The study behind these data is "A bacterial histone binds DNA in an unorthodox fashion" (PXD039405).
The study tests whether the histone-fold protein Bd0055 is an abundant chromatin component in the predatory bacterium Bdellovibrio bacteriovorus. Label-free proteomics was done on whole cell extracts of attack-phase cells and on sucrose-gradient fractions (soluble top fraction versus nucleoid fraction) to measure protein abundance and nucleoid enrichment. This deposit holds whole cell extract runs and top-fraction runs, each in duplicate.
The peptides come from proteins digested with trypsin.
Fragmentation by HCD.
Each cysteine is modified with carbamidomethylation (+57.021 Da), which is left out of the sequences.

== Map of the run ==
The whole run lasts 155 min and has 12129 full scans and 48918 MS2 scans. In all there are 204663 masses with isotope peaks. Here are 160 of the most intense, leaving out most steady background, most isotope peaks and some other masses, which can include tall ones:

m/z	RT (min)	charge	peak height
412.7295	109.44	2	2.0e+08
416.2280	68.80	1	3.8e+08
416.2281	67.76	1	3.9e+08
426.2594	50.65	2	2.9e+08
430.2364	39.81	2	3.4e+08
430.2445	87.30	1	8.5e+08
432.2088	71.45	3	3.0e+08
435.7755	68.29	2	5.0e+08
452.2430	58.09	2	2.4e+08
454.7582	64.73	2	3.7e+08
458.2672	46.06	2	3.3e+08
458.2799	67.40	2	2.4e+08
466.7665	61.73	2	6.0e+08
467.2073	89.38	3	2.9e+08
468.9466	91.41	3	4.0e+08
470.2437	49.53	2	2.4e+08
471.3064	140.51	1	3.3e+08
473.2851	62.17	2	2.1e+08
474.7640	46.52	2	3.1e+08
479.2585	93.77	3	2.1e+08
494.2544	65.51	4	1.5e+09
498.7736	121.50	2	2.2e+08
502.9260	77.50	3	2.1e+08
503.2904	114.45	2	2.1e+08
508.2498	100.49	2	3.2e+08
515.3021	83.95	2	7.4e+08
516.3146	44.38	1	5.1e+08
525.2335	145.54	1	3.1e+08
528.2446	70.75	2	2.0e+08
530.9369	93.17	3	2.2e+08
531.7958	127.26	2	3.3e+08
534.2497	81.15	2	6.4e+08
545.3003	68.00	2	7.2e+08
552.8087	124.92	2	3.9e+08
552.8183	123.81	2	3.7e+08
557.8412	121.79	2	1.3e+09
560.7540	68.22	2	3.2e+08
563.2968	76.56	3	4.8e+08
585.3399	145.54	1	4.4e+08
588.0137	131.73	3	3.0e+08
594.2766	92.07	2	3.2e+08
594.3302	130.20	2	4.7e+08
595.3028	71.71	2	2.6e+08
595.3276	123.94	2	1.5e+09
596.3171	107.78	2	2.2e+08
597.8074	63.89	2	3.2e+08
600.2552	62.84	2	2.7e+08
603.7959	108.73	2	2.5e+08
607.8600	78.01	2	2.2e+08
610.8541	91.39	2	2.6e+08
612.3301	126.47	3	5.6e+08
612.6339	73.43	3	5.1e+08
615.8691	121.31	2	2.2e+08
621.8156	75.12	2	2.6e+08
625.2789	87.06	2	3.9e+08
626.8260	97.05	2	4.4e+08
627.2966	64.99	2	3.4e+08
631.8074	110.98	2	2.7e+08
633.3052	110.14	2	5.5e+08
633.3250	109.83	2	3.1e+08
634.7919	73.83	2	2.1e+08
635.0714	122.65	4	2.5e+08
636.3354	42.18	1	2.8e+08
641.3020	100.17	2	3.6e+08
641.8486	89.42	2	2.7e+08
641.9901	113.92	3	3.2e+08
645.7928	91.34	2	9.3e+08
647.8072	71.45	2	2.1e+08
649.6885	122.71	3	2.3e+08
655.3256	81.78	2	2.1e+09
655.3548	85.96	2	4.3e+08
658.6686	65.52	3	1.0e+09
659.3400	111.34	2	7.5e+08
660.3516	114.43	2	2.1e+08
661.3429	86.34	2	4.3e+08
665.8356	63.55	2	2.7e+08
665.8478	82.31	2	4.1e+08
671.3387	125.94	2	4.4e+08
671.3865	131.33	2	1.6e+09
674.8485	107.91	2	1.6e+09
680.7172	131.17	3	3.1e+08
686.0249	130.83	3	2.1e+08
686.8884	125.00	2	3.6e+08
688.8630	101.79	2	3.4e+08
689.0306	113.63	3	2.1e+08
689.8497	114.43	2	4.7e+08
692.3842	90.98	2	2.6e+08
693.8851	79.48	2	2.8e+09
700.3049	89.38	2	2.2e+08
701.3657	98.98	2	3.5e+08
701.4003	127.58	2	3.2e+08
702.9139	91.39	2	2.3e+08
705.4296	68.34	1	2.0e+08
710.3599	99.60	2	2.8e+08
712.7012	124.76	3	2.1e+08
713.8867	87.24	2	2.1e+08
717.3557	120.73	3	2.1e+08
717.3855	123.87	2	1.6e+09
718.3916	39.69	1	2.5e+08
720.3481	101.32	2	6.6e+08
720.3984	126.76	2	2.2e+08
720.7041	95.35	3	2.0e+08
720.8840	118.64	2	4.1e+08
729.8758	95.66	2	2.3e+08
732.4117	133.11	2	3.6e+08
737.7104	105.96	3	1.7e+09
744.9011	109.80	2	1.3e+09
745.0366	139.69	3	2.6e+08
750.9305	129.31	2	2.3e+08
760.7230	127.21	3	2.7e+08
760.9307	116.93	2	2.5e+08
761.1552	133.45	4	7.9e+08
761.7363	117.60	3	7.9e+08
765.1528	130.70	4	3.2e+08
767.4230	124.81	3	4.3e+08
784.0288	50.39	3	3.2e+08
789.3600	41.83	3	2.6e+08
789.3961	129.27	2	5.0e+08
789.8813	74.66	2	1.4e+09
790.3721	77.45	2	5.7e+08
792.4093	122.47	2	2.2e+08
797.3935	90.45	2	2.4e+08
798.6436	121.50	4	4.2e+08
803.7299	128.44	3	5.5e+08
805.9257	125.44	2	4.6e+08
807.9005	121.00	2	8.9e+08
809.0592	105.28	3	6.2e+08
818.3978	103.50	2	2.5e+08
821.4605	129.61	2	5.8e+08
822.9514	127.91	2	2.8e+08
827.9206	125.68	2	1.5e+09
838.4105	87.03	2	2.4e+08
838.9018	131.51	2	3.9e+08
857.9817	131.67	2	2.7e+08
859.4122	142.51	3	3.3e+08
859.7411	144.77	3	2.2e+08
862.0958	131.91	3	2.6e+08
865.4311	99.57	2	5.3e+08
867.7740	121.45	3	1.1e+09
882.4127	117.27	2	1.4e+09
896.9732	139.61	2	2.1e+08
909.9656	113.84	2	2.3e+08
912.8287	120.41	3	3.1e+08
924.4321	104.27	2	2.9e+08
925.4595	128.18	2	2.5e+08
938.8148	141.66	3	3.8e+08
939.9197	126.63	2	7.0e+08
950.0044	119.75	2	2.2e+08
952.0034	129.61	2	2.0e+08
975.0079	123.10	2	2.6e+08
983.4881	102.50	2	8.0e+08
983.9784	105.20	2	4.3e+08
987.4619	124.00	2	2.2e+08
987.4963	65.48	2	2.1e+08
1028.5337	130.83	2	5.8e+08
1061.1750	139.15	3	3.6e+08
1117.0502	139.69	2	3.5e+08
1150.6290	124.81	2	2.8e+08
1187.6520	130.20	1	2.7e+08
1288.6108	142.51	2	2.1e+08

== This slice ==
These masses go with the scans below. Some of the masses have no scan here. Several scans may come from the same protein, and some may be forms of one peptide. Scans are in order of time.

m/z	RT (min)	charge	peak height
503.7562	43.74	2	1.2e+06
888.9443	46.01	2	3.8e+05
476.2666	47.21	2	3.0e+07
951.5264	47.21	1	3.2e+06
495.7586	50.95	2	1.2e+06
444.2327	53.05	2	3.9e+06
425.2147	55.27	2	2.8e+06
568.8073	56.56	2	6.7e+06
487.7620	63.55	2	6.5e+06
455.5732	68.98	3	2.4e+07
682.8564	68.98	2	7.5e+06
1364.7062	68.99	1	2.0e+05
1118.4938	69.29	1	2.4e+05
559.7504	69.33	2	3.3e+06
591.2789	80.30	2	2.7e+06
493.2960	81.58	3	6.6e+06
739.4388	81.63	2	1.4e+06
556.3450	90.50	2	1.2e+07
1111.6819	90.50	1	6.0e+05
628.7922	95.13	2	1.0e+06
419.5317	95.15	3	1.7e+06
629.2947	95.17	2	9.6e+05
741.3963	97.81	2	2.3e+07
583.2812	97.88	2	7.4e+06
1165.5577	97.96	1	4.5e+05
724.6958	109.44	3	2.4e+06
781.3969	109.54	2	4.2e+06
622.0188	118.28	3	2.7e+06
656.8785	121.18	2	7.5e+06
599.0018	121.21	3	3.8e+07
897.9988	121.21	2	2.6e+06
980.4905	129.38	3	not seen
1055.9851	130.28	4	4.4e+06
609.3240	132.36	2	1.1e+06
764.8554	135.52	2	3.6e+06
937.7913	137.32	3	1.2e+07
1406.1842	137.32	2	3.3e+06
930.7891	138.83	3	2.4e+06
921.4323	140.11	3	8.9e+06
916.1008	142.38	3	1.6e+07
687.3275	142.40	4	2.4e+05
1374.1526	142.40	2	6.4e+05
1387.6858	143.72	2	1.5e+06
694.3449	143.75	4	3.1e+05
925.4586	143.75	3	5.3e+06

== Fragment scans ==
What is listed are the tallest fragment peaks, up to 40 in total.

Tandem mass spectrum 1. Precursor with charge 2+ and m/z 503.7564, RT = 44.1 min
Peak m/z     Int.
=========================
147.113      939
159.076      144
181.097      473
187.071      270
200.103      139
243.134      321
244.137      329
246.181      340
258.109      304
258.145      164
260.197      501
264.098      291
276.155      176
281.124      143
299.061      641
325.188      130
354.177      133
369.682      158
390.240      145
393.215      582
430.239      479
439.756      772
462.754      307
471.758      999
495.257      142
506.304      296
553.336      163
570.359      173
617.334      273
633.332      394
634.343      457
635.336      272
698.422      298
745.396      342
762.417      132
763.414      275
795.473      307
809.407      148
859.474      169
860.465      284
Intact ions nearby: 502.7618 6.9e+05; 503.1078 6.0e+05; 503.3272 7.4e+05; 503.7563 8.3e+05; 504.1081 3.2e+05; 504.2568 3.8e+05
Top hit: M(+15.99)PQQIM(+15.99)VK (99%)
Source protein: Transcriptional regulator (LysR family) (lysR, Q6MNZ2)
Marked peaks: y_1 (147.113), b_2-64 (181.097), y_2 (246.181), int(PQQ) (354.177), y_3 (393.215), y_7^2 (430.239), precursor-64^2 (471.758), y_4 (506.304), y_5-64 (570.359), y_5-17 (617.334), y_6-64 (698.422), y_6-17 (745.396), y_6 (762.417), y_7-64 (795.473), y_7 (859.474)

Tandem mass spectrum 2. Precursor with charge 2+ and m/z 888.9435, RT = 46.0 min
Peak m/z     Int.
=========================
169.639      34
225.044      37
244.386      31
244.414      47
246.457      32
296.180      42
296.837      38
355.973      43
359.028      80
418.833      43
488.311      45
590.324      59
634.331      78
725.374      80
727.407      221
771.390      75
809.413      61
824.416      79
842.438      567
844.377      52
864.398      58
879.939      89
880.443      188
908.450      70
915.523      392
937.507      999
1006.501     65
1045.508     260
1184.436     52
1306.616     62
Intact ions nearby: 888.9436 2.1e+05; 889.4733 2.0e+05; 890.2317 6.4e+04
Top hit: ESISTTIHHHYQAPR (90%)
Source protein: PorV/PorQ family protein (Bd3145, Q6MIL0)
Marked peaks: y_5 (634.331), y_6 (771.390), y_14^2 (824.416), precursor-18^2 (879.939), y_7 (908.450), b_9 (1006.501), y_8 (1045.508), b_11 (1306.616)

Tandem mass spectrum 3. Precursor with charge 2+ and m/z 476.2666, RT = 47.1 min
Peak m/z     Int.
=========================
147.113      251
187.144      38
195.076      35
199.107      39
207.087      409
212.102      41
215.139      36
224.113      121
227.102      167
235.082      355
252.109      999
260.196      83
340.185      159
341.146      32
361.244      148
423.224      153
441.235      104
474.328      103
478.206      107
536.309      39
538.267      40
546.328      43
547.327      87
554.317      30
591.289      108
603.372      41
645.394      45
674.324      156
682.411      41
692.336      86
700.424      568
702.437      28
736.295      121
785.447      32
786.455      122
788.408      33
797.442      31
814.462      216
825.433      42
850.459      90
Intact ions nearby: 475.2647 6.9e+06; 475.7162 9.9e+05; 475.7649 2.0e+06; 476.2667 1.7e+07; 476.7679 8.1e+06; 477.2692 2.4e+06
Top hit: HNPELTLK (99%)
Source protein: Transcriptional regulator (LysR family) (lysR, Q6MNZ2)
Marked peaks: y_1 (147.113), int(LT-28) (187.144), int(PE-28) (199.107), int(NP) (212.102), int(LT) (215.139), a_2 (224.113), int(PE) (227.102), b_2-17 (235.082), b_2 (252.109), y_2 (260.196), int(PEL) (340.185), int(NPE) (341.146), y_3 (361.244), int(PELT) (441.235), y_4 (474.328), b_4 (478.206), int(PELTL) (554.317), b_5 (591.289), y_5 (603.372), b_6-18 (674.324), y_6-18 (682.411), b_6 (692.336), y_6 (700.424), y_7-17 (797.442), y_7 (814.462)

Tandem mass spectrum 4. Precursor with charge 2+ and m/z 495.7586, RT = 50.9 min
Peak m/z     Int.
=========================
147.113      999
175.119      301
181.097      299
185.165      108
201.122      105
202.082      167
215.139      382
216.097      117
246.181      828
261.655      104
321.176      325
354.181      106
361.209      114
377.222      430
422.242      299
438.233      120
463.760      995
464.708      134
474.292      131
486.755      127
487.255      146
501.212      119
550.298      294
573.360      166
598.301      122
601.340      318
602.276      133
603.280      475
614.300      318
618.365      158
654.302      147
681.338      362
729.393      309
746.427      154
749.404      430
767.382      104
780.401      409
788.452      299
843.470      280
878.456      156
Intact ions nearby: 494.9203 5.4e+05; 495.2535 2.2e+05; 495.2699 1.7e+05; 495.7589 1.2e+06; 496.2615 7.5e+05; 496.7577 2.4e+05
Against scan 1, the neutral mass is about 16.00 Da lighter. Recurring here: scan 1's y_1 and y_2. Shifted by that mass, divided by the ion's charge: scan 1's y_3 to 377.222, y_6 to 746.427, y_7 to 843.470, y_7^2 to 422.242.
Top hit: M(+15.99)PQQIMVK (99%)
Source protein: Transcriptional regulator (LysR family) (lysR, Q6MNZ2)
Marked peaks: y_1 (147.113), b_2-64 (181.097), y_2 (246.181), y_3 (377.222), y_7^2 (422.242), precursor-64^2 (463.760), precursor-18^2 (486.755), precursor-18^2+i (487.255), b_4 (501.212), b_5-64 (550.298), int(PQQIM) (598.301), y_5-17 (601.340), b_5 (614.300), y_5 (618.365), b_6-64 (681.338), y_6-17 (729.393), y_6 (746.427), y_7 (843.470)
Probable co-eluting peptide: SNSQVIDVK [z=2] - b_2 (202.082), y_3 (361.209), y_4 (474.292), y_5 (573.360), y_7 (788.452)

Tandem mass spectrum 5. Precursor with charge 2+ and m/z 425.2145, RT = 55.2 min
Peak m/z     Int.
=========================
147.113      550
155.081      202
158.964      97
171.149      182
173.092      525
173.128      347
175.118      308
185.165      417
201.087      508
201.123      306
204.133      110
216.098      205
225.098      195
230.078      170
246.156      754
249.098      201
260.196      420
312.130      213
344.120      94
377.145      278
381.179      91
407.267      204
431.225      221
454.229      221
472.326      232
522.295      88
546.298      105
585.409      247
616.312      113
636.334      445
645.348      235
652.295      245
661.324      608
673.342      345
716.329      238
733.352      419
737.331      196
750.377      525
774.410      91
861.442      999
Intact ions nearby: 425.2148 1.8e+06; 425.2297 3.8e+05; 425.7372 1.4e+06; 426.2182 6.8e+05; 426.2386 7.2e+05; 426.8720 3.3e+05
Top hit: no peptide assigned

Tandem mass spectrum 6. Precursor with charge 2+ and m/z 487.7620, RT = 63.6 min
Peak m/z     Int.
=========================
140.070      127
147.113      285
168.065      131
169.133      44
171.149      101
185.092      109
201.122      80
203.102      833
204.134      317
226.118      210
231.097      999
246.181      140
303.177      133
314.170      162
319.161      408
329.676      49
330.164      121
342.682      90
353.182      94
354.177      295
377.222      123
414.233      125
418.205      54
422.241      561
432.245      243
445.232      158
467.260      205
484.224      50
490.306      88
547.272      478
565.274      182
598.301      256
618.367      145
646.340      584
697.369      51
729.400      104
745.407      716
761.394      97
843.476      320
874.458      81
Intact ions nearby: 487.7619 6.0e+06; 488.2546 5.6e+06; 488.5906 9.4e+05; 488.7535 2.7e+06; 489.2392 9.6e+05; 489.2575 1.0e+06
Compared with scan 4, this peptide measures about 15.99 Da lighter. Shared peaks include that scan's y_1, y_2, y_3, y_5, y_7 and y_7^2. Shifted by that mass: scan 4's b_5 to 598.301.
Top hit: MPQQIMVK (99%)
Source protein: Transcriptional regulator (LysR family) (lysR, Q6MNZ2)
Marked peaks: y_1 (147.113), y_2 (246.181), int(PQQ) (354.177), y_3 (377.222), y_7^2 (422.241), int(PQQI) (467.260), y_4 (490.306), b_5 (598.301), y_5 (618.367), int(PQQIMV) (697.369), y_6-17 (729.400), y_7 (843.476)
Probable co-eluting peptide: TEVVDIDGK [z=2] - y_2 (204.134), b_2 (231.097), y_3 (319.161), b_3 (330.164), y_4 (432.245), y_5 (547.272), y_6 (646.340), y_7 (745.407)

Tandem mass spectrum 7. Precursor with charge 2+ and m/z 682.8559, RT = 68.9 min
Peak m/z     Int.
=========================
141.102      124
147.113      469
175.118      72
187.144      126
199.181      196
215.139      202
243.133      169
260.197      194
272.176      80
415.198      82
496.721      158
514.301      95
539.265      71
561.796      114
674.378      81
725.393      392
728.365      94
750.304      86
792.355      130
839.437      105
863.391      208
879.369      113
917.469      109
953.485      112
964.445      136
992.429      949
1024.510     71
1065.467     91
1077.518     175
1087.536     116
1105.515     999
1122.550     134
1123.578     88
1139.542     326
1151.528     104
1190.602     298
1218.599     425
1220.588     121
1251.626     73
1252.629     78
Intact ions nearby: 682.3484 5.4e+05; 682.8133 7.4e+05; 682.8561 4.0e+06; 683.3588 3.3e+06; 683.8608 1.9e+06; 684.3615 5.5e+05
Top hit: IEYDRGEELIK (99%)
Source protein: Transcriptional regulator (LysR family) (lysR, Q6MNZ2)
Marked peaks: y_1 (147.113), a_2 (215.139), b_2 (243.133), y_2 (260.197), b_8^2 (496.721), y_9^2 (561.796), b_7 (863.391), b_8 (992.429), a_9 (1077.518), b_9 (1105.515), a_10 (1190.602), b_10 (1218.599), y_10 (1251.626), y_10+i (1252.629)

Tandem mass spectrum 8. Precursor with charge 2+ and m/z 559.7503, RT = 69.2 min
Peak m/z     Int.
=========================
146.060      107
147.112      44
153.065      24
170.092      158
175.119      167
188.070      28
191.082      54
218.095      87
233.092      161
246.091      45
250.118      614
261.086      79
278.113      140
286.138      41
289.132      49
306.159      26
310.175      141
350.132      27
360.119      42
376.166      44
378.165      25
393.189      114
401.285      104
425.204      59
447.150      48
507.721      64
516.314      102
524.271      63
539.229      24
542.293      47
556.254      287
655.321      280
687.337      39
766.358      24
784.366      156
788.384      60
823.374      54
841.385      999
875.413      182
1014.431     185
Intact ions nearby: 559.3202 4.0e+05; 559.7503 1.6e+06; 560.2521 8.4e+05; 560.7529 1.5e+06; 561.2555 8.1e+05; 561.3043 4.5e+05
Top hit: NYGEVYSMR (99%)
Source protein: PorV/PorQ family protein (Bd3145, Q6MIL0)
Marked peaks: y_1 (175.119), a_2 (250.118), b_2-17 (261.086), b_2 (278.113), int(GEV) (286.138), y_2-17 (289.132), y_2 (306.159), int(YGE) (350.132), y_3-17 (376.166), y_3 (393.189), b_4-17 (447.150), y_4-17 (539.229), y_4 (556.254), y_5 (655.321), y_6-18 (766.358), y_6 (784.366), y_7-18 (823.374), y_7 (841.385)

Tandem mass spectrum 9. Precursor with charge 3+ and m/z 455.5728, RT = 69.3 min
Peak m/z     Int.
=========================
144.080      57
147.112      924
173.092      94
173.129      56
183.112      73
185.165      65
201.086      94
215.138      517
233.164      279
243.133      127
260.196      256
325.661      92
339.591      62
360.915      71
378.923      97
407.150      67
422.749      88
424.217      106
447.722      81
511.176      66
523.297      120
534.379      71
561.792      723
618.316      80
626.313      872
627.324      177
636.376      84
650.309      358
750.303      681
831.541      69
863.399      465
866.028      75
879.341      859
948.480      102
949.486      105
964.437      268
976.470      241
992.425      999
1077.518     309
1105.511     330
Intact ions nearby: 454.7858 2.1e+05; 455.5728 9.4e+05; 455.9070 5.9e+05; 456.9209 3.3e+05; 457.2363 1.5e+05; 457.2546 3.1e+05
Same neutral mass as scan 7, at another charge and at about the same time. Shared peaks include that scan's b_2, b_8, b_9, y_1, y_2 and y_9^2.
Top hit: IEYDRGEELIK (99%)
Source protein: Transcriptional regulator (LysR family) (lysR, Q6MNZ2)
Marked peaks: y_1 (147.112), a_2 (215.138), b_2 (243.133), y_2 (260.196), y_7^2 (422.749), y_9^2 (561.792), y_10^2 (626.313), a_8 (964.437), b_8 (992.425), a_9 (1077.518), b_9 (1105.511)

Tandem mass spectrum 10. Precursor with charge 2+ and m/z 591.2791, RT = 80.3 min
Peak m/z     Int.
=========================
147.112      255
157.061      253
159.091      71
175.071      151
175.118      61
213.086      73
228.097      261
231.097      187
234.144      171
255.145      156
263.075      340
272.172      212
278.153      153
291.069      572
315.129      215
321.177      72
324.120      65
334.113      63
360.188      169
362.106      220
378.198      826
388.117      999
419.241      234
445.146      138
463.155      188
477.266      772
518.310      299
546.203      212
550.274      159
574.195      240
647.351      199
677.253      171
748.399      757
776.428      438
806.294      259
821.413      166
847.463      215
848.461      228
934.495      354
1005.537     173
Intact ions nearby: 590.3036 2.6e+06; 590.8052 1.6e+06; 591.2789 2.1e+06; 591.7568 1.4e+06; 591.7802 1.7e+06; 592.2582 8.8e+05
Top hit: EEM(+15.99)WLVGSSK (99%)
Source protein: Transcriptional regulator (LysR family) (lysR, Q6MNZ2)
Marked peaks: y_1 (147.112), imm W (159.091), a_2 (231.097), y_2 (234.144), y_3 (321.177), y_4-18 (360.188), y_4 (378.198), b_3-18 (388.117), y_5 (477.266), b_4-18 (574.195), y_7 (776.428)

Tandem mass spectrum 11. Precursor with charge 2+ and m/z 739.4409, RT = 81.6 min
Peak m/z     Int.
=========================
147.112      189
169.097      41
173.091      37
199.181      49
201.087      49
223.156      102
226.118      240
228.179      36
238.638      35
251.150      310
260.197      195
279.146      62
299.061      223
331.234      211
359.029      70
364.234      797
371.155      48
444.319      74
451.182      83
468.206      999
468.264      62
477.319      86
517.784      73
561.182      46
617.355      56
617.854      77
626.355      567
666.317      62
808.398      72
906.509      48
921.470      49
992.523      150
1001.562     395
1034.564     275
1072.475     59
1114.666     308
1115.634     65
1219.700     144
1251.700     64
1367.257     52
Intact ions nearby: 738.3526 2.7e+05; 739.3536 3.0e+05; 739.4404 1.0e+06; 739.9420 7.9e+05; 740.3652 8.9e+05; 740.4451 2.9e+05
Top hit: IIHLTQQAEIAIK (99%)
Source protein: Transcriptional regulator (LysR family) (lysR, Q6MNZ2)
Marked peaks: y_1 (147.112), int(AE-28) (173.091), a_2 (199.181), int(AE) (201.087), int(IH-28) (223.156), int(IH) (251.150), y_2 (260.197), y_3 (331.234), b_3 (364.234), y_4 (444.319), b_4 (477.319), b_9^2 (517.784), y_11-18^2 (617.355), y_11-18^2+i (617.854), y_11^2 (626.355), y_9 (1001.562), b_9 (1034.564), y_11 (1251.700)

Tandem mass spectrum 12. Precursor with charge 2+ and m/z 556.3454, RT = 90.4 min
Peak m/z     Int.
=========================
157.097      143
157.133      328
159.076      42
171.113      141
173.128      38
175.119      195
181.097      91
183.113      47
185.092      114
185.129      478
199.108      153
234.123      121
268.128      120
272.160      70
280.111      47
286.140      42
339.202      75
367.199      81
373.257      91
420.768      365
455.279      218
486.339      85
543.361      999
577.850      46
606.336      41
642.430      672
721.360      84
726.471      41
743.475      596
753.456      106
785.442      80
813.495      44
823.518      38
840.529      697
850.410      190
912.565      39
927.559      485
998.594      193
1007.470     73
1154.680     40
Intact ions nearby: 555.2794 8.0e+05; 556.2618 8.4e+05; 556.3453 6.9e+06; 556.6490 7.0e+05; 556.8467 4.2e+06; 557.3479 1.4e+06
Top hit: LASPTVGLVVR (99%)
Source protein: PorV/PorQ family protein (Bd3145, Q6MIL0)
Marked peaks: int(VG) (157.097), a_2 (157.133), int(AS) (159.076), int(GL) (171.113), y_1 (175.119), int(PT-18) (181.097), int(SP) (185.092), b_2 (185.129), int(PT) (199.108), int(SPT-18) (268.128), b_3 (272.160), int(SPT) (286.140), y_3 (373.257), y_8^2 (420.768), y_9-18^2 (455.279), y_4 (486.339), y_5 (543.361), y_6 (642.430), y_7 (743.475), y_8 (840.529), y_9 (927.559), y_10 (998.594)

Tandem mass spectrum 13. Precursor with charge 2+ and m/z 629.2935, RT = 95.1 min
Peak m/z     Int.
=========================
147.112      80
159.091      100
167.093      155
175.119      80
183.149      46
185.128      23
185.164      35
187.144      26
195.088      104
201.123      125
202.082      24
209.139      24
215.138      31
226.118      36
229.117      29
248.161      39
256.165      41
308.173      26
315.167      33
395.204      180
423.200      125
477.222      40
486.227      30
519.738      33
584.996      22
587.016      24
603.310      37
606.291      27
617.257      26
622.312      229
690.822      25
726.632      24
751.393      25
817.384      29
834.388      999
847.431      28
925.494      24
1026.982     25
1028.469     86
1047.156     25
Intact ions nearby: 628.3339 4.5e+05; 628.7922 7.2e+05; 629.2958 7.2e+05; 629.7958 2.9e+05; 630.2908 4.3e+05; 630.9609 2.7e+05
Top hit: DLGHPDFNWR isolated at M+1 (98%)
Source protein: PorV/PorQ family protein (Bd3145, Q6MIL0)
Marked peaks: imm W (159.091), int(GH-28) (167.093), y_1 (175.119), int(GH) (195.088), a_2 (201.123), b_2 (229.117), int(LGH) (308.173), a_4 (395.204), b_4 (423.200), y_7-18^2 (477.222), y_7^2 (486.227), y_4 (622.312), y_6 (834.388), y_8 (1028.469)

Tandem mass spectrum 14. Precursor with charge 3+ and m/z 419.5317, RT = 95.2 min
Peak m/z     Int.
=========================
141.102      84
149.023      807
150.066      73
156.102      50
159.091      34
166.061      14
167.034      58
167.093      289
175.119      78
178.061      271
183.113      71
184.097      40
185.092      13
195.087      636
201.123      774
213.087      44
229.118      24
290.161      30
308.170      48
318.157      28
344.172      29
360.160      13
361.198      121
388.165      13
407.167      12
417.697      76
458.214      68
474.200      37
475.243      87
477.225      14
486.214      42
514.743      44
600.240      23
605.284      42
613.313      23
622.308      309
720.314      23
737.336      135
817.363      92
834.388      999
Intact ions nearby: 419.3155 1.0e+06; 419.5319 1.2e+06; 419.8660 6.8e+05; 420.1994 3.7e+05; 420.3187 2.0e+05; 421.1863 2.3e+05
Top hit: DLGHPDFNWR (99%)
Source protein: PorV/PorQ family protein (Bd3145, Q6MIL0)
Marked peaks: imm W (159.091), int(GH-28) (167.093), y_1 (175.119), int(PD-28) (185.092), int(GH) (195.087), a_2 (201.123), int(PD) (213.087), b_2 (229.118), int(LGH) (308.170), y_2-17 (344.172), y_2 (361.198), int(GHPD) (407.167), y_6^2 (417.697), y_3-17 (458.214), int(PDFN) (474.200), y_3 (475.243), y_7-18^2 (477.225), y_8^2 (514.743), y_4-17 (605.284), y_4 (622.308), y_5-17 (720.314), y_5 (737.336), y_6-17 (817.363), y_6 (834.388)

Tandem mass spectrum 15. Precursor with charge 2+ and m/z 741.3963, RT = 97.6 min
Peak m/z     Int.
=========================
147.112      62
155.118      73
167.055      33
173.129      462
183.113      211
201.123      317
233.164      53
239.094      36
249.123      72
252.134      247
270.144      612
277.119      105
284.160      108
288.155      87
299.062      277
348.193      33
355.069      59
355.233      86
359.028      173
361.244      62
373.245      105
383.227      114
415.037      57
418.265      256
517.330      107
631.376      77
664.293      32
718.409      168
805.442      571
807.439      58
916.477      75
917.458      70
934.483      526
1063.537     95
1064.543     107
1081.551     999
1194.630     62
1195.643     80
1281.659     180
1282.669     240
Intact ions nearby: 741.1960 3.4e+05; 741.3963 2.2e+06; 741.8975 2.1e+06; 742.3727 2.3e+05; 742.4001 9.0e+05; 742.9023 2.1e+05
Top hit: VTSIFESSNVGTLK (99%)
Source protein: Transcriptional regulator (LysR family) (lysR, Q6MNZ2)
Marked peaks: y_1 (147.112), a_2 (173.129), b_2-18 (183.113), b_2 (201.123), int(FE-28) (249.123), b_3-18 (270.144), int(FE) (277.119), b_3 (288.155), int(SIF) (348.193), y_3 (361.244), b_4-18 (383.227), y_4 (418.265), y_5 (517.330), y_6 (631.376), y_7 (718.409), y_8 (805.442), y_9-18 (916.477), y_9-17 (917.458), y_9 (934.483), y_10-18 (1063.537), y_10-18+i (1064.543), y_10 (1081.551), y_11 (1194.630), y_11+i (1195.643), y_12 (1281.659), y_12+i (1282.669)

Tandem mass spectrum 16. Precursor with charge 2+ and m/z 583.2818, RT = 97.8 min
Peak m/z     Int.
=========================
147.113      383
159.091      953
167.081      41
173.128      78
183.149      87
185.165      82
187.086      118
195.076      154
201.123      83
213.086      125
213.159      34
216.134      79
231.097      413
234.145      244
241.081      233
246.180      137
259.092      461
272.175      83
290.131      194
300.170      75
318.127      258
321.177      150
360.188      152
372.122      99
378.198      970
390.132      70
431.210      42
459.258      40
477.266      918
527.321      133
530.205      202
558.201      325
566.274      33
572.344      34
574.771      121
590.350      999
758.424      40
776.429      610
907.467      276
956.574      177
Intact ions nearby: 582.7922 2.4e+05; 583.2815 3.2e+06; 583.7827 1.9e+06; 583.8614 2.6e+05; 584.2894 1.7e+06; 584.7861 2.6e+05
Compared with scan 10, the neutral mass is about 15.99 Da lighter. The peaks in common include that scan's y_1, y_2, y_3, y_4, y_5 and y_7.
Top hit: EEMWLVGSSK (99%)
Source protein: Transcriptional regulator (LysR family) (lysR, Q6MNZ2)
Marked peaks: y_1 (147.113), imm W (159.091), int(LV-28) (185.165), int(LV) (213.159), y_2-18 (216.134), a_2 (231.097), y_2 (234.145), b_2-18 (241.081), b_2 (259.092), int(WL-28) (272.175), int(MW-28) (290.131), int(WL) (300.170), int(MW) (318.127), y_3 (321.177), y_4-18 (360.188), b_3-18 (372.122), y_4 (378.198), b_3 (390.132), int(MWL) (431.210), y_5-18 (459.258), y_5 (477.266), b_4-18 (558.201), y_6-18 (572.344), precursor-17^2 (574.771), y_6 (590.350), y_7-18 (758.424), y_7 (776.429), y_8 (907.467)

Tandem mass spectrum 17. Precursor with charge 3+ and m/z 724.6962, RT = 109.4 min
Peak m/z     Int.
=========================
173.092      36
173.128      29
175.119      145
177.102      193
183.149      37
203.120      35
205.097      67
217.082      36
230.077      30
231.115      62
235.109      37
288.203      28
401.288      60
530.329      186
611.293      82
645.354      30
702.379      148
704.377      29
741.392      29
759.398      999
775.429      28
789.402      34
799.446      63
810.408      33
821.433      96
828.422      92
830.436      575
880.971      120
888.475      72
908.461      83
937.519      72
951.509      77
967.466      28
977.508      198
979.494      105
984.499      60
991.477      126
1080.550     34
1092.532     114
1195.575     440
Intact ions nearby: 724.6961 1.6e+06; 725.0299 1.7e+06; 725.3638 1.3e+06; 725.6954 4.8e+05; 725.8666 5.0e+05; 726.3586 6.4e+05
Top hit: GFYSRPISATDFAGGDEIIR (99%)
Source protein: PorV/PorQ family protein (Bd3145, Q6MIL0)
Marked peaks: int(AT) (173.092), y_1 (175.119), a_2 (177.102), b_2 (205.097), int(TD) (217.082), int(GGD) (230.077), y_2 (288.203), y_3 (401.288), y_4 (530.329), b_5 (611.293), y_5 (645.354), y_6 (702.379), y_7-18 (741.392), y_7 (759.398), b_7 (821.433), y_8 (830.436), b_8 (908.461), a_9 (951.509), y_9 (977.508), b_9 (979.494), y_18^2 (984.499), b_10 (1080.550), y_10 (1092.532), b_11 (1195.575)

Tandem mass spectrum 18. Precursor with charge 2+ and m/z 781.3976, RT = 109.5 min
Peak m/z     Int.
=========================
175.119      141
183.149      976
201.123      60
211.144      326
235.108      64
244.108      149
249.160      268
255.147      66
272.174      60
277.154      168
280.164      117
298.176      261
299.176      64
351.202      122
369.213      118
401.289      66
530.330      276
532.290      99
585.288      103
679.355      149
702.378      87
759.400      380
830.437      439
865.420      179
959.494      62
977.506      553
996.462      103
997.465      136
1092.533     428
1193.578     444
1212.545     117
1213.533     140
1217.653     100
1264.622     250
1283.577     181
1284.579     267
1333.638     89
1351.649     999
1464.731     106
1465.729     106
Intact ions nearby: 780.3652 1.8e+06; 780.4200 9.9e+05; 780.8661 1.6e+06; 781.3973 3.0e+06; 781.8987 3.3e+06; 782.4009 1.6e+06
Against scan 17, this peptide measures about 610.29 Da lighter. Recurring here: scan 17's y_1, y_3, y_4, y_6, y_7, y_8, y_9 and y_10. Moved by the same mass: that scan's b_7 to 211.144 (b_2 here), b_8 to 298.176 (b_3 here), b_9 to 369.213 (b_4 here), b_11 to 585.288 (b_6 here).
Top hit: PISATDFAGGDEIIR (99%)
Source protein: PorV/PorQ family protein (Bd3145, Q6MIL0)
Marked peaks: y_1 (175.119), a_2 (183.149), int(IS) (201.123), b_2 (211.144), b_3-18 (280.164), b_3 (298.176), b_4-18 (351.202), b_4 (369.213), y_3 (401.289), y_4 (530.330), b_6 (585.288), y_6 (702.378), y_7 (759.400), y_8 (830.437), y_9-18 (959.494), y_9 (977.506), y_10 (1092.533), y_11 (1193.578), y_12 (1264.622), y_13-18 (1333.638), y_13 (1351.649), y_14 (1464.731), y_14+i (1465.729)

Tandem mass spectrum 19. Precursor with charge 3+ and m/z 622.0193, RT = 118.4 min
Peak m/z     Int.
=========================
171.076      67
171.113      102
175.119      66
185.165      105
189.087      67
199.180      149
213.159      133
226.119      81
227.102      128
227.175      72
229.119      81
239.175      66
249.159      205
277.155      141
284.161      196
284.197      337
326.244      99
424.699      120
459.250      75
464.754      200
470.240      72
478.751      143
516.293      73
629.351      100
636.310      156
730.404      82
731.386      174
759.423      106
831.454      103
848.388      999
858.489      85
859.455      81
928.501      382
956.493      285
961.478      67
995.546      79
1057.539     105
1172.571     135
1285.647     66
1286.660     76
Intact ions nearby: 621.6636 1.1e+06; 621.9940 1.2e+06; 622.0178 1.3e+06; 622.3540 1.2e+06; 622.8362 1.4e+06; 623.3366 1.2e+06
Top hit: IGTLNSLGLHVMSPIVGR (85%) or IVLIEPEIPQNTGNIGR isolated at M+1 (10%)
Different peptides fit this precursor.
Source protein: Transcriptional regulator (LysR family) (lysR, Q6MNZ2)
Marked peaks for the leading candidate: b_2 (171.113), y_1 (175.119), y_7 (759.423), y_8 (858.489), y_9 (995.546)

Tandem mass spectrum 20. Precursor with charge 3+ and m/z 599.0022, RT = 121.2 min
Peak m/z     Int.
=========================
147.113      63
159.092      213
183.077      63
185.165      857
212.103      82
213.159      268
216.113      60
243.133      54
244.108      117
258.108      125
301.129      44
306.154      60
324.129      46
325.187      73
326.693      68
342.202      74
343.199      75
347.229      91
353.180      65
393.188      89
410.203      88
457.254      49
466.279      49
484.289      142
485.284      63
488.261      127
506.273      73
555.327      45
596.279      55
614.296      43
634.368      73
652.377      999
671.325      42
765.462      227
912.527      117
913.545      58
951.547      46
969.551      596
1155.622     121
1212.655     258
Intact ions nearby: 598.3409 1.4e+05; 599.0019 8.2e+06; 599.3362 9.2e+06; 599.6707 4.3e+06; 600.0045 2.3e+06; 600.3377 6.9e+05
Top hit: VIEAGLGWGFLPAHSIK (99%)
Source protein: Transcriptional regulator (LysR family) (lysR, Q6MNZ2)
Marked peaks: y_1 (147.113), imm W (159.092), a_2 (185.165), b_2 (213.159), int(GW-28) (216.113), int(IE) (243.133), int(GW) (244.108), int(EAG) (258.108), int(GWG) (301.129), int(PAH) (306.154), y_6^2 (326.693), b_3 (342.202), y_3 (347.229), int(PAHS) (393.188), y_4-18 (466.279), y_4 (484.289), y_9^2 (485.284), int(PAHSI) (506.273), y_5 (555.327), y_6-18 (634.368), y_6 (652.377), y_7 (765.462), y_8 (912.527), y_9-18 (951.547), y_9 (969.551), y_10 (1155.622), y_11 (1212.655)

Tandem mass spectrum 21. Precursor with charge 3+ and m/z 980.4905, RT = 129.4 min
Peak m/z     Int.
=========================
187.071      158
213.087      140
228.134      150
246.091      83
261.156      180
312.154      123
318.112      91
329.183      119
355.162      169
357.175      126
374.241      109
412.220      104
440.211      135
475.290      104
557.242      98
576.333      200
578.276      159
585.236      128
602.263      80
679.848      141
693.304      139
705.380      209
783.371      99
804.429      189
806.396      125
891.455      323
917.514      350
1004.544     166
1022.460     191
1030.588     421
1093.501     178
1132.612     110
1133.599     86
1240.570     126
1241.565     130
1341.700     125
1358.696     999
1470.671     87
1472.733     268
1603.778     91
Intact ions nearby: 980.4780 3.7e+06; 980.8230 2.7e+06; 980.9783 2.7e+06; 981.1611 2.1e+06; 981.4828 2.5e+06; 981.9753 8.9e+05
Top hit: KGQYDVLILPDVQTEFASELDSSEQK (90%)
Source protein: Transcriptional regulator (LysR family) (lysR, Q6MNZ2)
Marked peaks: int(PDV) (312.154), int(VQT) (329.183), int(PDVQ) (440.211), y_5 (578.276), y_6 (693.304), b_7 (804.429), y_7 (806.396), b_8 (917.514), y_9 (1022.460), b_9 (1030.588), y_10 (1093.501), y_11 (1240.570), y_11+i (1241.565), y_13 (1470.671)
Probable co-eluting peptide: GLGEMNPEQLWETTLNK [z=2] - b_3 (228.134), y_2 (261.156), b_4 (357.175), y_3 (374.241), y_4 (475.290), y_5 (576.333), b_6 (602.263), y_6 (705.380), y_7 (891.455), y_8 (1004.544), y_11 (1358.696), y_12 (1472.733), y_13 (1603.778)

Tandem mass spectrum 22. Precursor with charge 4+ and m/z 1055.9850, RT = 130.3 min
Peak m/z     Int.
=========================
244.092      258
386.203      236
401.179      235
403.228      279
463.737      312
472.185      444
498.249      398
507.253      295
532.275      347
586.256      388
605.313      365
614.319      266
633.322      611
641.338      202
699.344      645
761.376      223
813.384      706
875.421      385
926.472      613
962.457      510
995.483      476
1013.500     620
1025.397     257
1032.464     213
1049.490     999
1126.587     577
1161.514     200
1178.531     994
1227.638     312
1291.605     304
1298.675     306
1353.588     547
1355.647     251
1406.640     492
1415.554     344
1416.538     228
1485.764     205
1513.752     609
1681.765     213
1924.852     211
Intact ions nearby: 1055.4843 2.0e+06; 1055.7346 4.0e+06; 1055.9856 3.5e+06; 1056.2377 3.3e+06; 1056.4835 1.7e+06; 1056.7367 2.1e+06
Top hit: REDGQINLSLTAGGTPGAMDFYNEFQDIESSNQTEQQK isolated at M+2 (98%)
Source protein: PorV/PorQ family protein (Bd3145, Q6MIL0)
Marked peaks: int(NE) (244.092), y_3-17 (386.203), b_3 (401.179), y_3 (403.228), b_8^2 (463.737), int(PGAMD) (472.185), b_9-18^2 (498.249), b_9^2 (507.253), y_4 (532.275), b_5 (586.256), b_11-18^2 (605.313), b_11^2 (614.319), y_5 (633.322), b_6 (699.344), y_6 (761.376), b_7 (813.384), y_7 (875.421), b_8 (926.472), y_8 (962.457), b_9-18 (995.483), b_9 (1013.500), y_9-17 (1032.464), y_9 (1049.490), b_10 (1126.587), y_10-17 (1161.514), y_10 (1178.531), b_11 (1227.638), y_11 (1291.605), b_12 (1298.675), y_23^2 (1353.588), y_12 (1406.640), a_15 (1485.764), b_15 (1513.752), y_14 (1681.765), y_16 (1924.852)

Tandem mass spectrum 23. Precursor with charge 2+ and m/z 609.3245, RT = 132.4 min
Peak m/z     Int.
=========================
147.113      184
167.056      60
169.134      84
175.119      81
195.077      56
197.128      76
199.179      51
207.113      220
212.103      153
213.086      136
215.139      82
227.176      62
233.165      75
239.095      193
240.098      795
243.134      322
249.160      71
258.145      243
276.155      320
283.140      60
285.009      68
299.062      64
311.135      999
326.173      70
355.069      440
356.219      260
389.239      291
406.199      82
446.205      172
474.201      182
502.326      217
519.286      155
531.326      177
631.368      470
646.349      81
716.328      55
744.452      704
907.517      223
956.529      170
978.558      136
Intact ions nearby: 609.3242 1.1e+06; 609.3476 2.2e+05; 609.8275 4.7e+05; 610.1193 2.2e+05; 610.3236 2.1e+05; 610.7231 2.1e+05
Top hit: (-17.03)-QQAYLELIEK (99%)
Source protein: PorV/PorQ family protein (Bd3145, Q6MIL0)
Marked peaks: y_1 (147.113), int(LI-28) (199.179), a_2 (212.103), int(LE-28) (215.139), int(LI) (227.176), b_2 (240.098), int(LE) (243.134), y_2-18 (258.145), y_2 (276.155), a_3 (283.140), b_3 (311.135), int(LEL) (356.219), y_3 (389.239), int(YLE) (406.199), a_4 (446.205), b_4 (474.201), y_4 (502.326), int(YLEL) (519.286), y_5 (631.368), b_6 (716.328), y_6 (744.452), y_7 (907.517), y_8 (978.558)

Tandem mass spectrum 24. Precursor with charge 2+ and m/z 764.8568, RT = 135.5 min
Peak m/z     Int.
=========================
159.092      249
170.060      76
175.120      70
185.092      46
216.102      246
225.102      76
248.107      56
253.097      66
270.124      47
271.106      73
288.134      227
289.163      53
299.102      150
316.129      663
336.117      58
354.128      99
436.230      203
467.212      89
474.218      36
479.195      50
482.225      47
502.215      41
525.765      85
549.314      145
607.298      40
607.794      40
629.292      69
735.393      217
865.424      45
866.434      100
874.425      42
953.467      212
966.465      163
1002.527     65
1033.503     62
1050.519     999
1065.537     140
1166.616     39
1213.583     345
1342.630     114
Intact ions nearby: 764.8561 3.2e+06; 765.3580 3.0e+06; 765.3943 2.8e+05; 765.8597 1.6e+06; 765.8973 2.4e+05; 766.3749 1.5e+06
Top hit: WEYPSMWIFGGR (99%)
Source protein: PorV/PorQ family protein (Bd3145, Q6MIL0)
Marked peaks: imm W (159.092), y_1 (175.120), int(PS) (185.092), a_2 (288.134), y_3 (289.163), b_2 (316.129), y_4 (436.230), b_3 (479.195), int(PSMW) (502.215), y_9^2 (525.765), y_5 (549.314), y_10^2 (607.298), y_10^2+i (607.794), y_6 (735.393), y_7 (866.434), y_8 (953.467), y_9-17 (1033.503), y_9 (1050.519), y_10 (1213.583), y_11 (1342.630)

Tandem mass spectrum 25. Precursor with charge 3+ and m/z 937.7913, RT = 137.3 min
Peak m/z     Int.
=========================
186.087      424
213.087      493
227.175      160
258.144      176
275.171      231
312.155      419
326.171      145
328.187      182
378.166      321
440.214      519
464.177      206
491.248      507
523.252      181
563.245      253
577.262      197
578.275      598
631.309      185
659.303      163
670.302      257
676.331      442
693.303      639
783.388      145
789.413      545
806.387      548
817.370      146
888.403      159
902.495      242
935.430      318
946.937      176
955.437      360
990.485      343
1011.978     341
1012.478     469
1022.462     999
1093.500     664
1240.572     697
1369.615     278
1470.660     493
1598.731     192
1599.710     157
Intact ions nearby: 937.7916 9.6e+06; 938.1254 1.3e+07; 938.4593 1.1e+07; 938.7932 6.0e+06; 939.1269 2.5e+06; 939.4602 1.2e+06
Against scan 21, this peptide measures about 128.10 Da lighter. Recurring here: scan 21's y_5, y_6, y_7, y_9, y_10, y_11 and y_13. Moved by the same mass: scan 21's b_7 to 676.331 (b_6 here), b_8 to 789.413 (b_7 here), b_9 to 902.495 (b_8 here).
Top hit: GQYDVLILPDVQTEFASELDSSEQK (99%)
Source protein: Transcriptional regulator (LysR family) (lysR, Q6MNZ2)
Marked peaks: b_2 (186.087), int(PD) (213.087), int(LI) (227.175), y_2-17 (258.144), y_2 (275.171), int(PDV) (312.155), int(LPD) (326.171), int(DVL) (328.187), int(YDV) (378.166), int(PDVQ) (440.214), b_4 (464.177), y_4 (491.248), b_5 (563.245), y_5 (578.275), b_6-17 (659.303), int(PDVQTE) (670.302), b_6 (676.331), y_6 (693.303), b_7 (789.413), y_7 (806.387), b_8 (902.495), y_8 (935.430), y_17^2 (955.437), y_18^2 (1011.978), y_18^2+i (1012.478), y_9 (1022.462), y_10 (1093.500), y_11 (1240.572), y_12 (1369.615), y_13 (1470.660), y_14 (1598.731)

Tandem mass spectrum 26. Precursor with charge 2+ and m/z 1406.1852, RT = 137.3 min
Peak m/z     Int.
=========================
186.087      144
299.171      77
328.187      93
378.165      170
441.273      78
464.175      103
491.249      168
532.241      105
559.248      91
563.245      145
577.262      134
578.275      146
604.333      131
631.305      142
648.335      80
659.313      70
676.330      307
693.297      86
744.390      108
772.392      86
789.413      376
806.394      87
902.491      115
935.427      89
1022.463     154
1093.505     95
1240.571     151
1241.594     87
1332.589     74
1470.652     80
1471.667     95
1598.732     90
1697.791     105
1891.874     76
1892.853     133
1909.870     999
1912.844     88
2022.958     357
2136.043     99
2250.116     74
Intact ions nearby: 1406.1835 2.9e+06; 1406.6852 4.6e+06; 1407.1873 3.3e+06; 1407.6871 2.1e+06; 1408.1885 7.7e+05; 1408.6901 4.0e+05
The same neutral mass as scan 25, in a different charge state and at about the same time. Recurring here: scan 25's y_6, y_7, y_8, y_9, y_10, y_11, y_13 and y_14.
Top hit: GQYDVLILPDVQTEFASELDSSEQK (99%)
Source protein: Transcriptional regulator (LysR family) (lysR, Q6MNZ2)
Marked peaks: b_2 (186.087), int(DVL) (328.187), int(YDV) (378.165), int(DVLI) (441.273), b_4 (464.175), y_4 (491.249), b_5 (563.245), y_5 (578.275), a_6 (648.335), b_6-17 (659.313), b_6 (676.330), y_6 (693.297), b_7-17 (772.392), b_7 (789.413), y_7 (806.394), b_8 (902.491), y_8 (935.427), y_9 (1022.463), y_10 (1093.505), y_11 (1240.571), y_13 (1470.652), y_13+i (1471.667), y_14 (1598.732), y_15 (1697.791), y_17-18 (1891.874), y_17-17 (1892.853), y_17 (1909.870), y_18 (2022.958), y_19 (2136.043)

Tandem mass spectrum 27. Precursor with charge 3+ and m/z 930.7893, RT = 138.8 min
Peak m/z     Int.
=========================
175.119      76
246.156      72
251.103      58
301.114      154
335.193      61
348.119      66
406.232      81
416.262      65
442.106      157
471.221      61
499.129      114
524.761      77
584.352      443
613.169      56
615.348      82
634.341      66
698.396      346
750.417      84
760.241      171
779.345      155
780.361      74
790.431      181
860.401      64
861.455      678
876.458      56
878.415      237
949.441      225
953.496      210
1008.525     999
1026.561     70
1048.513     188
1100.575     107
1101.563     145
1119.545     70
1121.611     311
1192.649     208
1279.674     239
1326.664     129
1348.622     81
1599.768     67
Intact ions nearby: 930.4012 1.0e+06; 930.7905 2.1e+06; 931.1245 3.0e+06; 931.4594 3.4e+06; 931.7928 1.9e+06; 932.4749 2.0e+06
Top hit: ALGM(+15.99)GDAFVAVANDYSAIFYNPAGLAR (99%)
Source protein: PorV/PorQ family protein (Bd3145, Q6MIL0)
Marked peaks: y_1 (175.119), y_2 (246.156), int(YS) (251.103), int(AND) (301.114), y_4 (416.262), y_6 (584.352), y_7 (698.396), b_8 (779.345), b_9-18 (860.401), y_8 (861.455), b_9 (878.415), b_10 (949.441), y_9 (1008.525), b_11 (1048.513), b_12 (1119.545), y_10 (1121.611), y_11 (1192.649), y_12 (1279.674), b_14 (1348.622)

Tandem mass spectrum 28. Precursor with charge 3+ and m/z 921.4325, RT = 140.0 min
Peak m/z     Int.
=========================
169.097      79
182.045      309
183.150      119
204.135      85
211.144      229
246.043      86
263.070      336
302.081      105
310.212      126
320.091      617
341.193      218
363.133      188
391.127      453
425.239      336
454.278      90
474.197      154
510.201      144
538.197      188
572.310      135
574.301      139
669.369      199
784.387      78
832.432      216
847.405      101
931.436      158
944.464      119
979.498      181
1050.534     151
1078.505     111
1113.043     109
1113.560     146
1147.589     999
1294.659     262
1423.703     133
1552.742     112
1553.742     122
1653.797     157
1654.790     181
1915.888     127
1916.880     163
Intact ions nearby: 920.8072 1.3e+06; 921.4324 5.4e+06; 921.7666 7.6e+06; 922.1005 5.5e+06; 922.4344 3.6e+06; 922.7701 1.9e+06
Top hit: DM(+15.99)GAFPLVDFTEEFPAFYSQLHGK (99%)
Source protein: Transcriptional regulator (LysR family) (lysR, Q6MNZ2)
Marked peaks: int(PA) (169.097), int(PL-28) (183.150), y_2 (204.135), int(PL) (211.144), b_2 (263.070), b_3-18 (302.081), int(PLV) (310.212), b_3 (320.091), y_3 (341.193), a_4 (363.133), b_4 (391.127), int(PLVD) (425.239), y_4 (454.278), b_5-64 (474.197), a_5 (510.201), b_5 (538.197), int(PLVDF) (572.310), y_10^2 (574.301), y_6 (669.369), y_7 (832.432), b_8 (847.405), y_8 (979.498), y_9 (1050.534), y_19^2 (1113.043), y_10 (1147.589), y_11 (1294.659), y_12 (1423.703), y_13 (1552.742), y_13+i (1553.742), y_14 (1653.797), y_14+i (1654.790), y_16 (1915.888), y_16+i (1916.880)

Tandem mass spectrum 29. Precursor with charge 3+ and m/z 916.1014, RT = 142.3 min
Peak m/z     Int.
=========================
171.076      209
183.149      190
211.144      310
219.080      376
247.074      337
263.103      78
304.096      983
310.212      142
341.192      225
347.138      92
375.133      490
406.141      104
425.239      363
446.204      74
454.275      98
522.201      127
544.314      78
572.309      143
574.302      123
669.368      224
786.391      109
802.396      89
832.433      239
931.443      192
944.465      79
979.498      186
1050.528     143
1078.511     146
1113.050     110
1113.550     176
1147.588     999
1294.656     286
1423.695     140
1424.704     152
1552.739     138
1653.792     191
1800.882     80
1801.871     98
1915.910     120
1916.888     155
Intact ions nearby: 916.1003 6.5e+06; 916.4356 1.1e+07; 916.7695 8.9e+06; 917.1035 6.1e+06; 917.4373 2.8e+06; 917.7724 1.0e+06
Relative to scan 28, this peptide measures about 15.99 Da lighter. The peaks in common include scan 28's y_9, y_10, y_10^2, y_11, y_12, y_13, y_14 and y_19^2. Shifted by that mass: that scan's b_2 to 247.074, b_3 to 304.096, b_4 to 375.133, b_5 to 522.201.
Top hit: DMGAFPLVDFTEEFPAFYSQLHGK (99%)
Source protein: Transcriptional regulator (LysR family) (lysR, Q6MNZ2)
Marked peaks: int(PL-28) (183.149), int(PL) (211.144), a_2 (219.080), b_2 (247.074), int(DF) (263.103), b_3 (304.096), int(PLV) (310.212), y_3 (341.192), a_4 (347.138), b_4 (375.133), int(PLVD) (425.239), y_4 (454.275), b_5 (522.201), int(PLVDF) (572.309), y_10^2 (574.302), y_6 (669.368), y_7 (832.433), y_8 (979.498), y_9 (1050.528), y_19^2 (1113.050), y_19^2+i (1113.550), y_10 (1147.588), y_11 (1294.656), y_12 (1423.695), y_12+i (1424.704), y_13 (1552.739), y_14 (1653.792)

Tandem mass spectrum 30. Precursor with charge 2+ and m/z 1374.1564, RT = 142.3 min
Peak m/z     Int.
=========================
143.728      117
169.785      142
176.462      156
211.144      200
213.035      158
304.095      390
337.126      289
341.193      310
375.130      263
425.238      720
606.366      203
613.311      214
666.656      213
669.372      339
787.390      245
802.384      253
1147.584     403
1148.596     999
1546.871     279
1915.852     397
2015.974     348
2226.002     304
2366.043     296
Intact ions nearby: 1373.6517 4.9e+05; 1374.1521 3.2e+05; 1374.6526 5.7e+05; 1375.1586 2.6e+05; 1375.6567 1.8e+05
Top hit: DMGAFPLVDFTEEFPAFYSQLHGK isolated at M+1 (90%)
Source protein: Transcriptional regulator (LysR family) (lysR, Q6MNZ2)
Marked peaks: b_3 (304.095), y_3 (341.193), b_4 (375.130), int(PLVD) (425.238), y_6 (669.372), y_10 (1147.584), y_10+i (1148.596), y_16 (1915.852)

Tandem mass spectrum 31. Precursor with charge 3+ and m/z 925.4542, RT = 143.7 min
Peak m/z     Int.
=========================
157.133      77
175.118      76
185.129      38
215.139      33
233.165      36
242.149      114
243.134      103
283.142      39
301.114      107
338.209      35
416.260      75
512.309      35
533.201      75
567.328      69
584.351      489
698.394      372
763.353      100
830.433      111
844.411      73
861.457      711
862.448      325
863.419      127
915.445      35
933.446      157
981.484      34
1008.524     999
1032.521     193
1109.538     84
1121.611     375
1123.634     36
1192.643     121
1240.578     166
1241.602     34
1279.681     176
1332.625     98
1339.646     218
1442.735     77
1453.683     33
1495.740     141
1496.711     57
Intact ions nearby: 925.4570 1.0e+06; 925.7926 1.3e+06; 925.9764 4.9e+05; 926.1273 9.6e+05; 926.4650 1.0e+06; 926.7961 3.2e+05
Against scan 27, this peptide measures about 16.01 Da lighter. Recurring here: scan 27's y_4, y_6, y_7, y_8, y_9, y_10, y_11 and y_12. Shifted by that mass: scan 27's b_8 to 763.353, b_10 to 933.446, b_11 to 1032.521, b_14 to 1332.625.
Top hit: ALGMGDAFVAVANDYSAIFYNPAGLAR (99%)
Source protein: PorV/PorQ family protein (Bd3145, Q6MIL0)
Marked peaks: a_2 (157.133), y_1 (175.118), b_2 (185.129), b_3 (242.149), int(NPA) (283.142), int(AND) (301.114), y_4 (416.260), y_6-17 (567.328), y_6 (584.351), y_7 (698.394), b_8 (763.353), b_9-18 (844.411), y_8 (861.457), y_16-17^2 (863.419), b_10-18 (915.445), b_10 (933.446), y_9 (1008.524), b_11 (1032.521), y_10 (1121.611), y_11 (1192.643), y_12 (1279.681), b_14 (1332.625), y_13 (1442.735)

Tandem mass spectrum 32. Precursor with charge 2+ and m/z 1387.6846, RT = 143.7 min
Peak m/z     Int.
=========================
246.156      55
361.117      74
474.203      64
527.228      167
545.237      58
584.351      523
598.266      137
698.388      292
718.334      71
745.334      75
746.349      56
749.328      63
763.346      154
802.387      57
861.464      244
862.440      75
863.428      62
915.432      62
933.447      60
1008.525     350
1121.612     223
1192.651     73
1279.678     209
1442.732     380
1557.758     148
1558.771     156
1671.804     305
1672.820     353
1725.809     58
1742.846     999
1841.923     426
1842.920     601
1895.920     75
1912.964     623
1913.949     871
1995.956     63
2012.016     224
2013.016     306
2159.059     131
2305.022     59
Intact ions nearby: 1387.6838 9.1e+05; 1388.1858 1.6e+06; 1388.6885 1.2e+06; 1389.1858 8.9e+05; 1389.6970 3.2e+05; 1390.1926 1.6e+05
The same neutral mass as scan 31, in a different charge state and at about the same time. The peaks in common include that scan's y_6, y_7, y_8, y_9, y_10, y_11, y_12 and y_13.
Top hit: ALGMGDAFVAVANDYSAIFYNPAGLAR (99%)
Source protein: PorV/PorQ family protein (Bd3145, Q6MIL0)
Marked peaks: y_2 (246.156), int(GMGD) (361.117), b_6-18 (527.228), b_6 (545.237), y_6 (584.351), b_7-18 (598.266), y_7 (698.388), b_8-18 (745.334), b_8 (763.346), y_8 (861.464), y_16-17^2 (863.428), b_10-18 (915.432), b_10 (933.447), y_9 (1008.525), y_10 (1121.612), y_11 (1192.651), y_12 (1279.678), y_13 (1442.732), y_14 (1557.758), y_14+i (1558.771), y_15 (1671.804), y_15+i (1672.820), y_16-17 (1725.809), y_16 (1742.846), y_17 (1841.923), y_17+i (1842.920), b_19-18 (1895.920), y_18 (1912.964), y_19 (2012.016), y_19+i (2013.016), y_20 (2159.059)

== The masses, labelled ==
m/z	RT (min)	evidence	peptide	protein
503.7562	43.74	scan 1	M(+15.99)PQQIM(+15.99)VK	lysR
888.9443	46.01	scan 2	ESISTTIHHHYQAPR	PorV/PorQ family protein (Q6MIL0)
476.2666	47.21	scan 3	HNPELTLK	lysR
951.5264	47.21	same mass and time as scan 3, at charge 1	HNPELTLK	lysR
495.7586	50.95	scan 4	M(+15.99)PQQIMVK	lysR
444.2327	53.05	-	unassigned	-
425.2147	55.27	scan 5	unassigned	-
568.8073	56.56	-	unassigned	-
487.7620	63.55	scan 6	MPQQIMVK	lysR
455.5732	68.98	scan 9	IEYDRGEELIK	lysR
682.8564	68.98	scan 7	IEYDRGEELIK	lysR
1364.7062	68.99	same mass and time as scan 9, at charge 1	IEYDRGEELIK	lysR
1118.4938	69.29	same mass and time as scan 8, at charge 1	NYGEVYSMR	PorV/PorQ family protein (Q6MIL0)
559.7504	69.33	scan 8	NYGEVYSMR	PorV/PorQ family protein (Q6MIL0)
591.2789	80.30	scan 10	EEM(+15.99)WLVGSSK	lysR
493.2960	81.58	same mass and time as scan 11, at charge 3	IIHLTQQAEIAIK	lysR
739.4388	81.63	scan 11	IIHLTQQAEIAIK	lysR
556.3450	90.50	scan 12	LASPTVGLVVR	PorV/PorQ family protein (Q6MIL0)
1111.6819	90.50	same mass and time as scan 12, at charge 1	LASPTVGLVVR	PorV/PorQ family protein (Q6MIL0)
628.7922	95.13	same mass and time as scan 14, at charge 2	DLGHPDFNWR	PorV/PorQ family protein (Q6MIL0)
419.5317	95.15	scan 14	DLGHPDFNWR	PorV/PorQ family protein (Q6MIL0)
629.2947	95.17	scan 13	DLGHPDFNWR isolated at M+1	PorV/PorQ family protein (Q6MIL0)
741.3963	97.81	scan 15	VTSIFESSNVGTLK	lysR
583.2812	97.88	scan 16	EEMWLVGSSK	lysR
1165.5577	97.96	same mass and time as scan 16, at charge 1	EEMWLVGSSK	lysR
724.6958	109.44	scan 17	GFYSRPISATDFAGGDEIIR	PorV/PorQ family protein (Q6MIL0)
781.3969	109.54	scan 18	PISATDFAGGDEIIR	PorV/PorQ family protein (Q6MIL0)
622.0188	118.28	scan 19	IGTLNSLGLHVMSPIVGR	lysR
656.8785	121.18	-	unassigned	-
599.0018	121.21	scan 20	VIEAGLGWGFLPAHSIK	lysR
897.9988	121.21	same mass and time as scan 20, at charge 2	VIEAGLGWGFLPAHSIK	lysR
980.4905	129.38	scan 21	KGQYDVLILPDVQTEFASELDSSEQK	lysR
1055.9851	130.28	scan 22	REDGQINLSLTAGGTPGAMDFYNEFQDIESSNQTEQQK isolated at M+2	PorV/PorQ family protein (Q6MIL0)
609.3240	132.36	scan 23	(-17.03)-QQAYLELIEK	PorV/PorQ family protein (Q6MIL0)
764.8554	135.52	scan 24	WEYPSMWIFGGR	PorV/PorQ family protein (Q6MIL0)
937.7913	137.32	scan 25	GQYDVLILPDVQTEFASELDSSEQK	lysR
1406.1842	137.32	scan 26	GQYDVLILPDVQTEFASELDSSEQK	lysR
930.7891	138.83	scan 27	ALGM(+15.99)GDAFVAVANDYSAIFYNPAGLAR	PorV/PorQ family protein (Q6MIL0)
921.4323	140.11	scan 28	DM(+15.99)GAFPLVDFTEEFPAFYSQLHGK	lysR
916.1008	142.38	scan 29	DMGAFPLVDFTEEFPAFYSQLHGK	lysR
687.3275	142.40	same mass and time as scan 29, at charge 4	DMGAFPLVDFTEEFPAFYSQLHGK	lysR
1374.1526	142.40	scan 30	DMGAFPLVDFTEEFPAFYSQLHGK isolated at M+1	lysR
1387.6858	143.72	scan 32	ALGMGDAFVAVANDYSAIFYNPAGLAR	PorV/PorQ family protein (Q6MIL0)
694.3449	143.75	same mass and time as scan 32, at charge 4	ALGMGDAFVAVANDYSAIFYNPAGLAR	PorV/PorQ family protein (Q6MIL0)
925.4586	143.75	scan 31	ALGMGDAFVAVANDYSAIFYNPAGLAR	PorV/PorQ family protein (Q6MIL0)

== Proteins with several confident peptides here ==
- Scans 1, 3, 4, 6, 7, 9, 10, 11, 15, 16, 19, 20, 21, 25, 26, 28, 29 and 30: 11 peptides of Transcriptional regulator (LysR family) (lysR, Q6MNZ2). These scans cover residues 27-39, 51-68, 72-90, 94-119, 124-133, 137-168, 176-189 and 191-207 of its 256 residues.
- Scans 2, 8, 12, 13, 14, 17, 18, 22, 23, 24, 27, 31 and 32: 10 peptides of PorV/PorQ family protein (Bd3145, Q6MIL0). These scans cover residues 24-122, 196-215, 248-258, 294-305 and 312-321 of its 393 residues.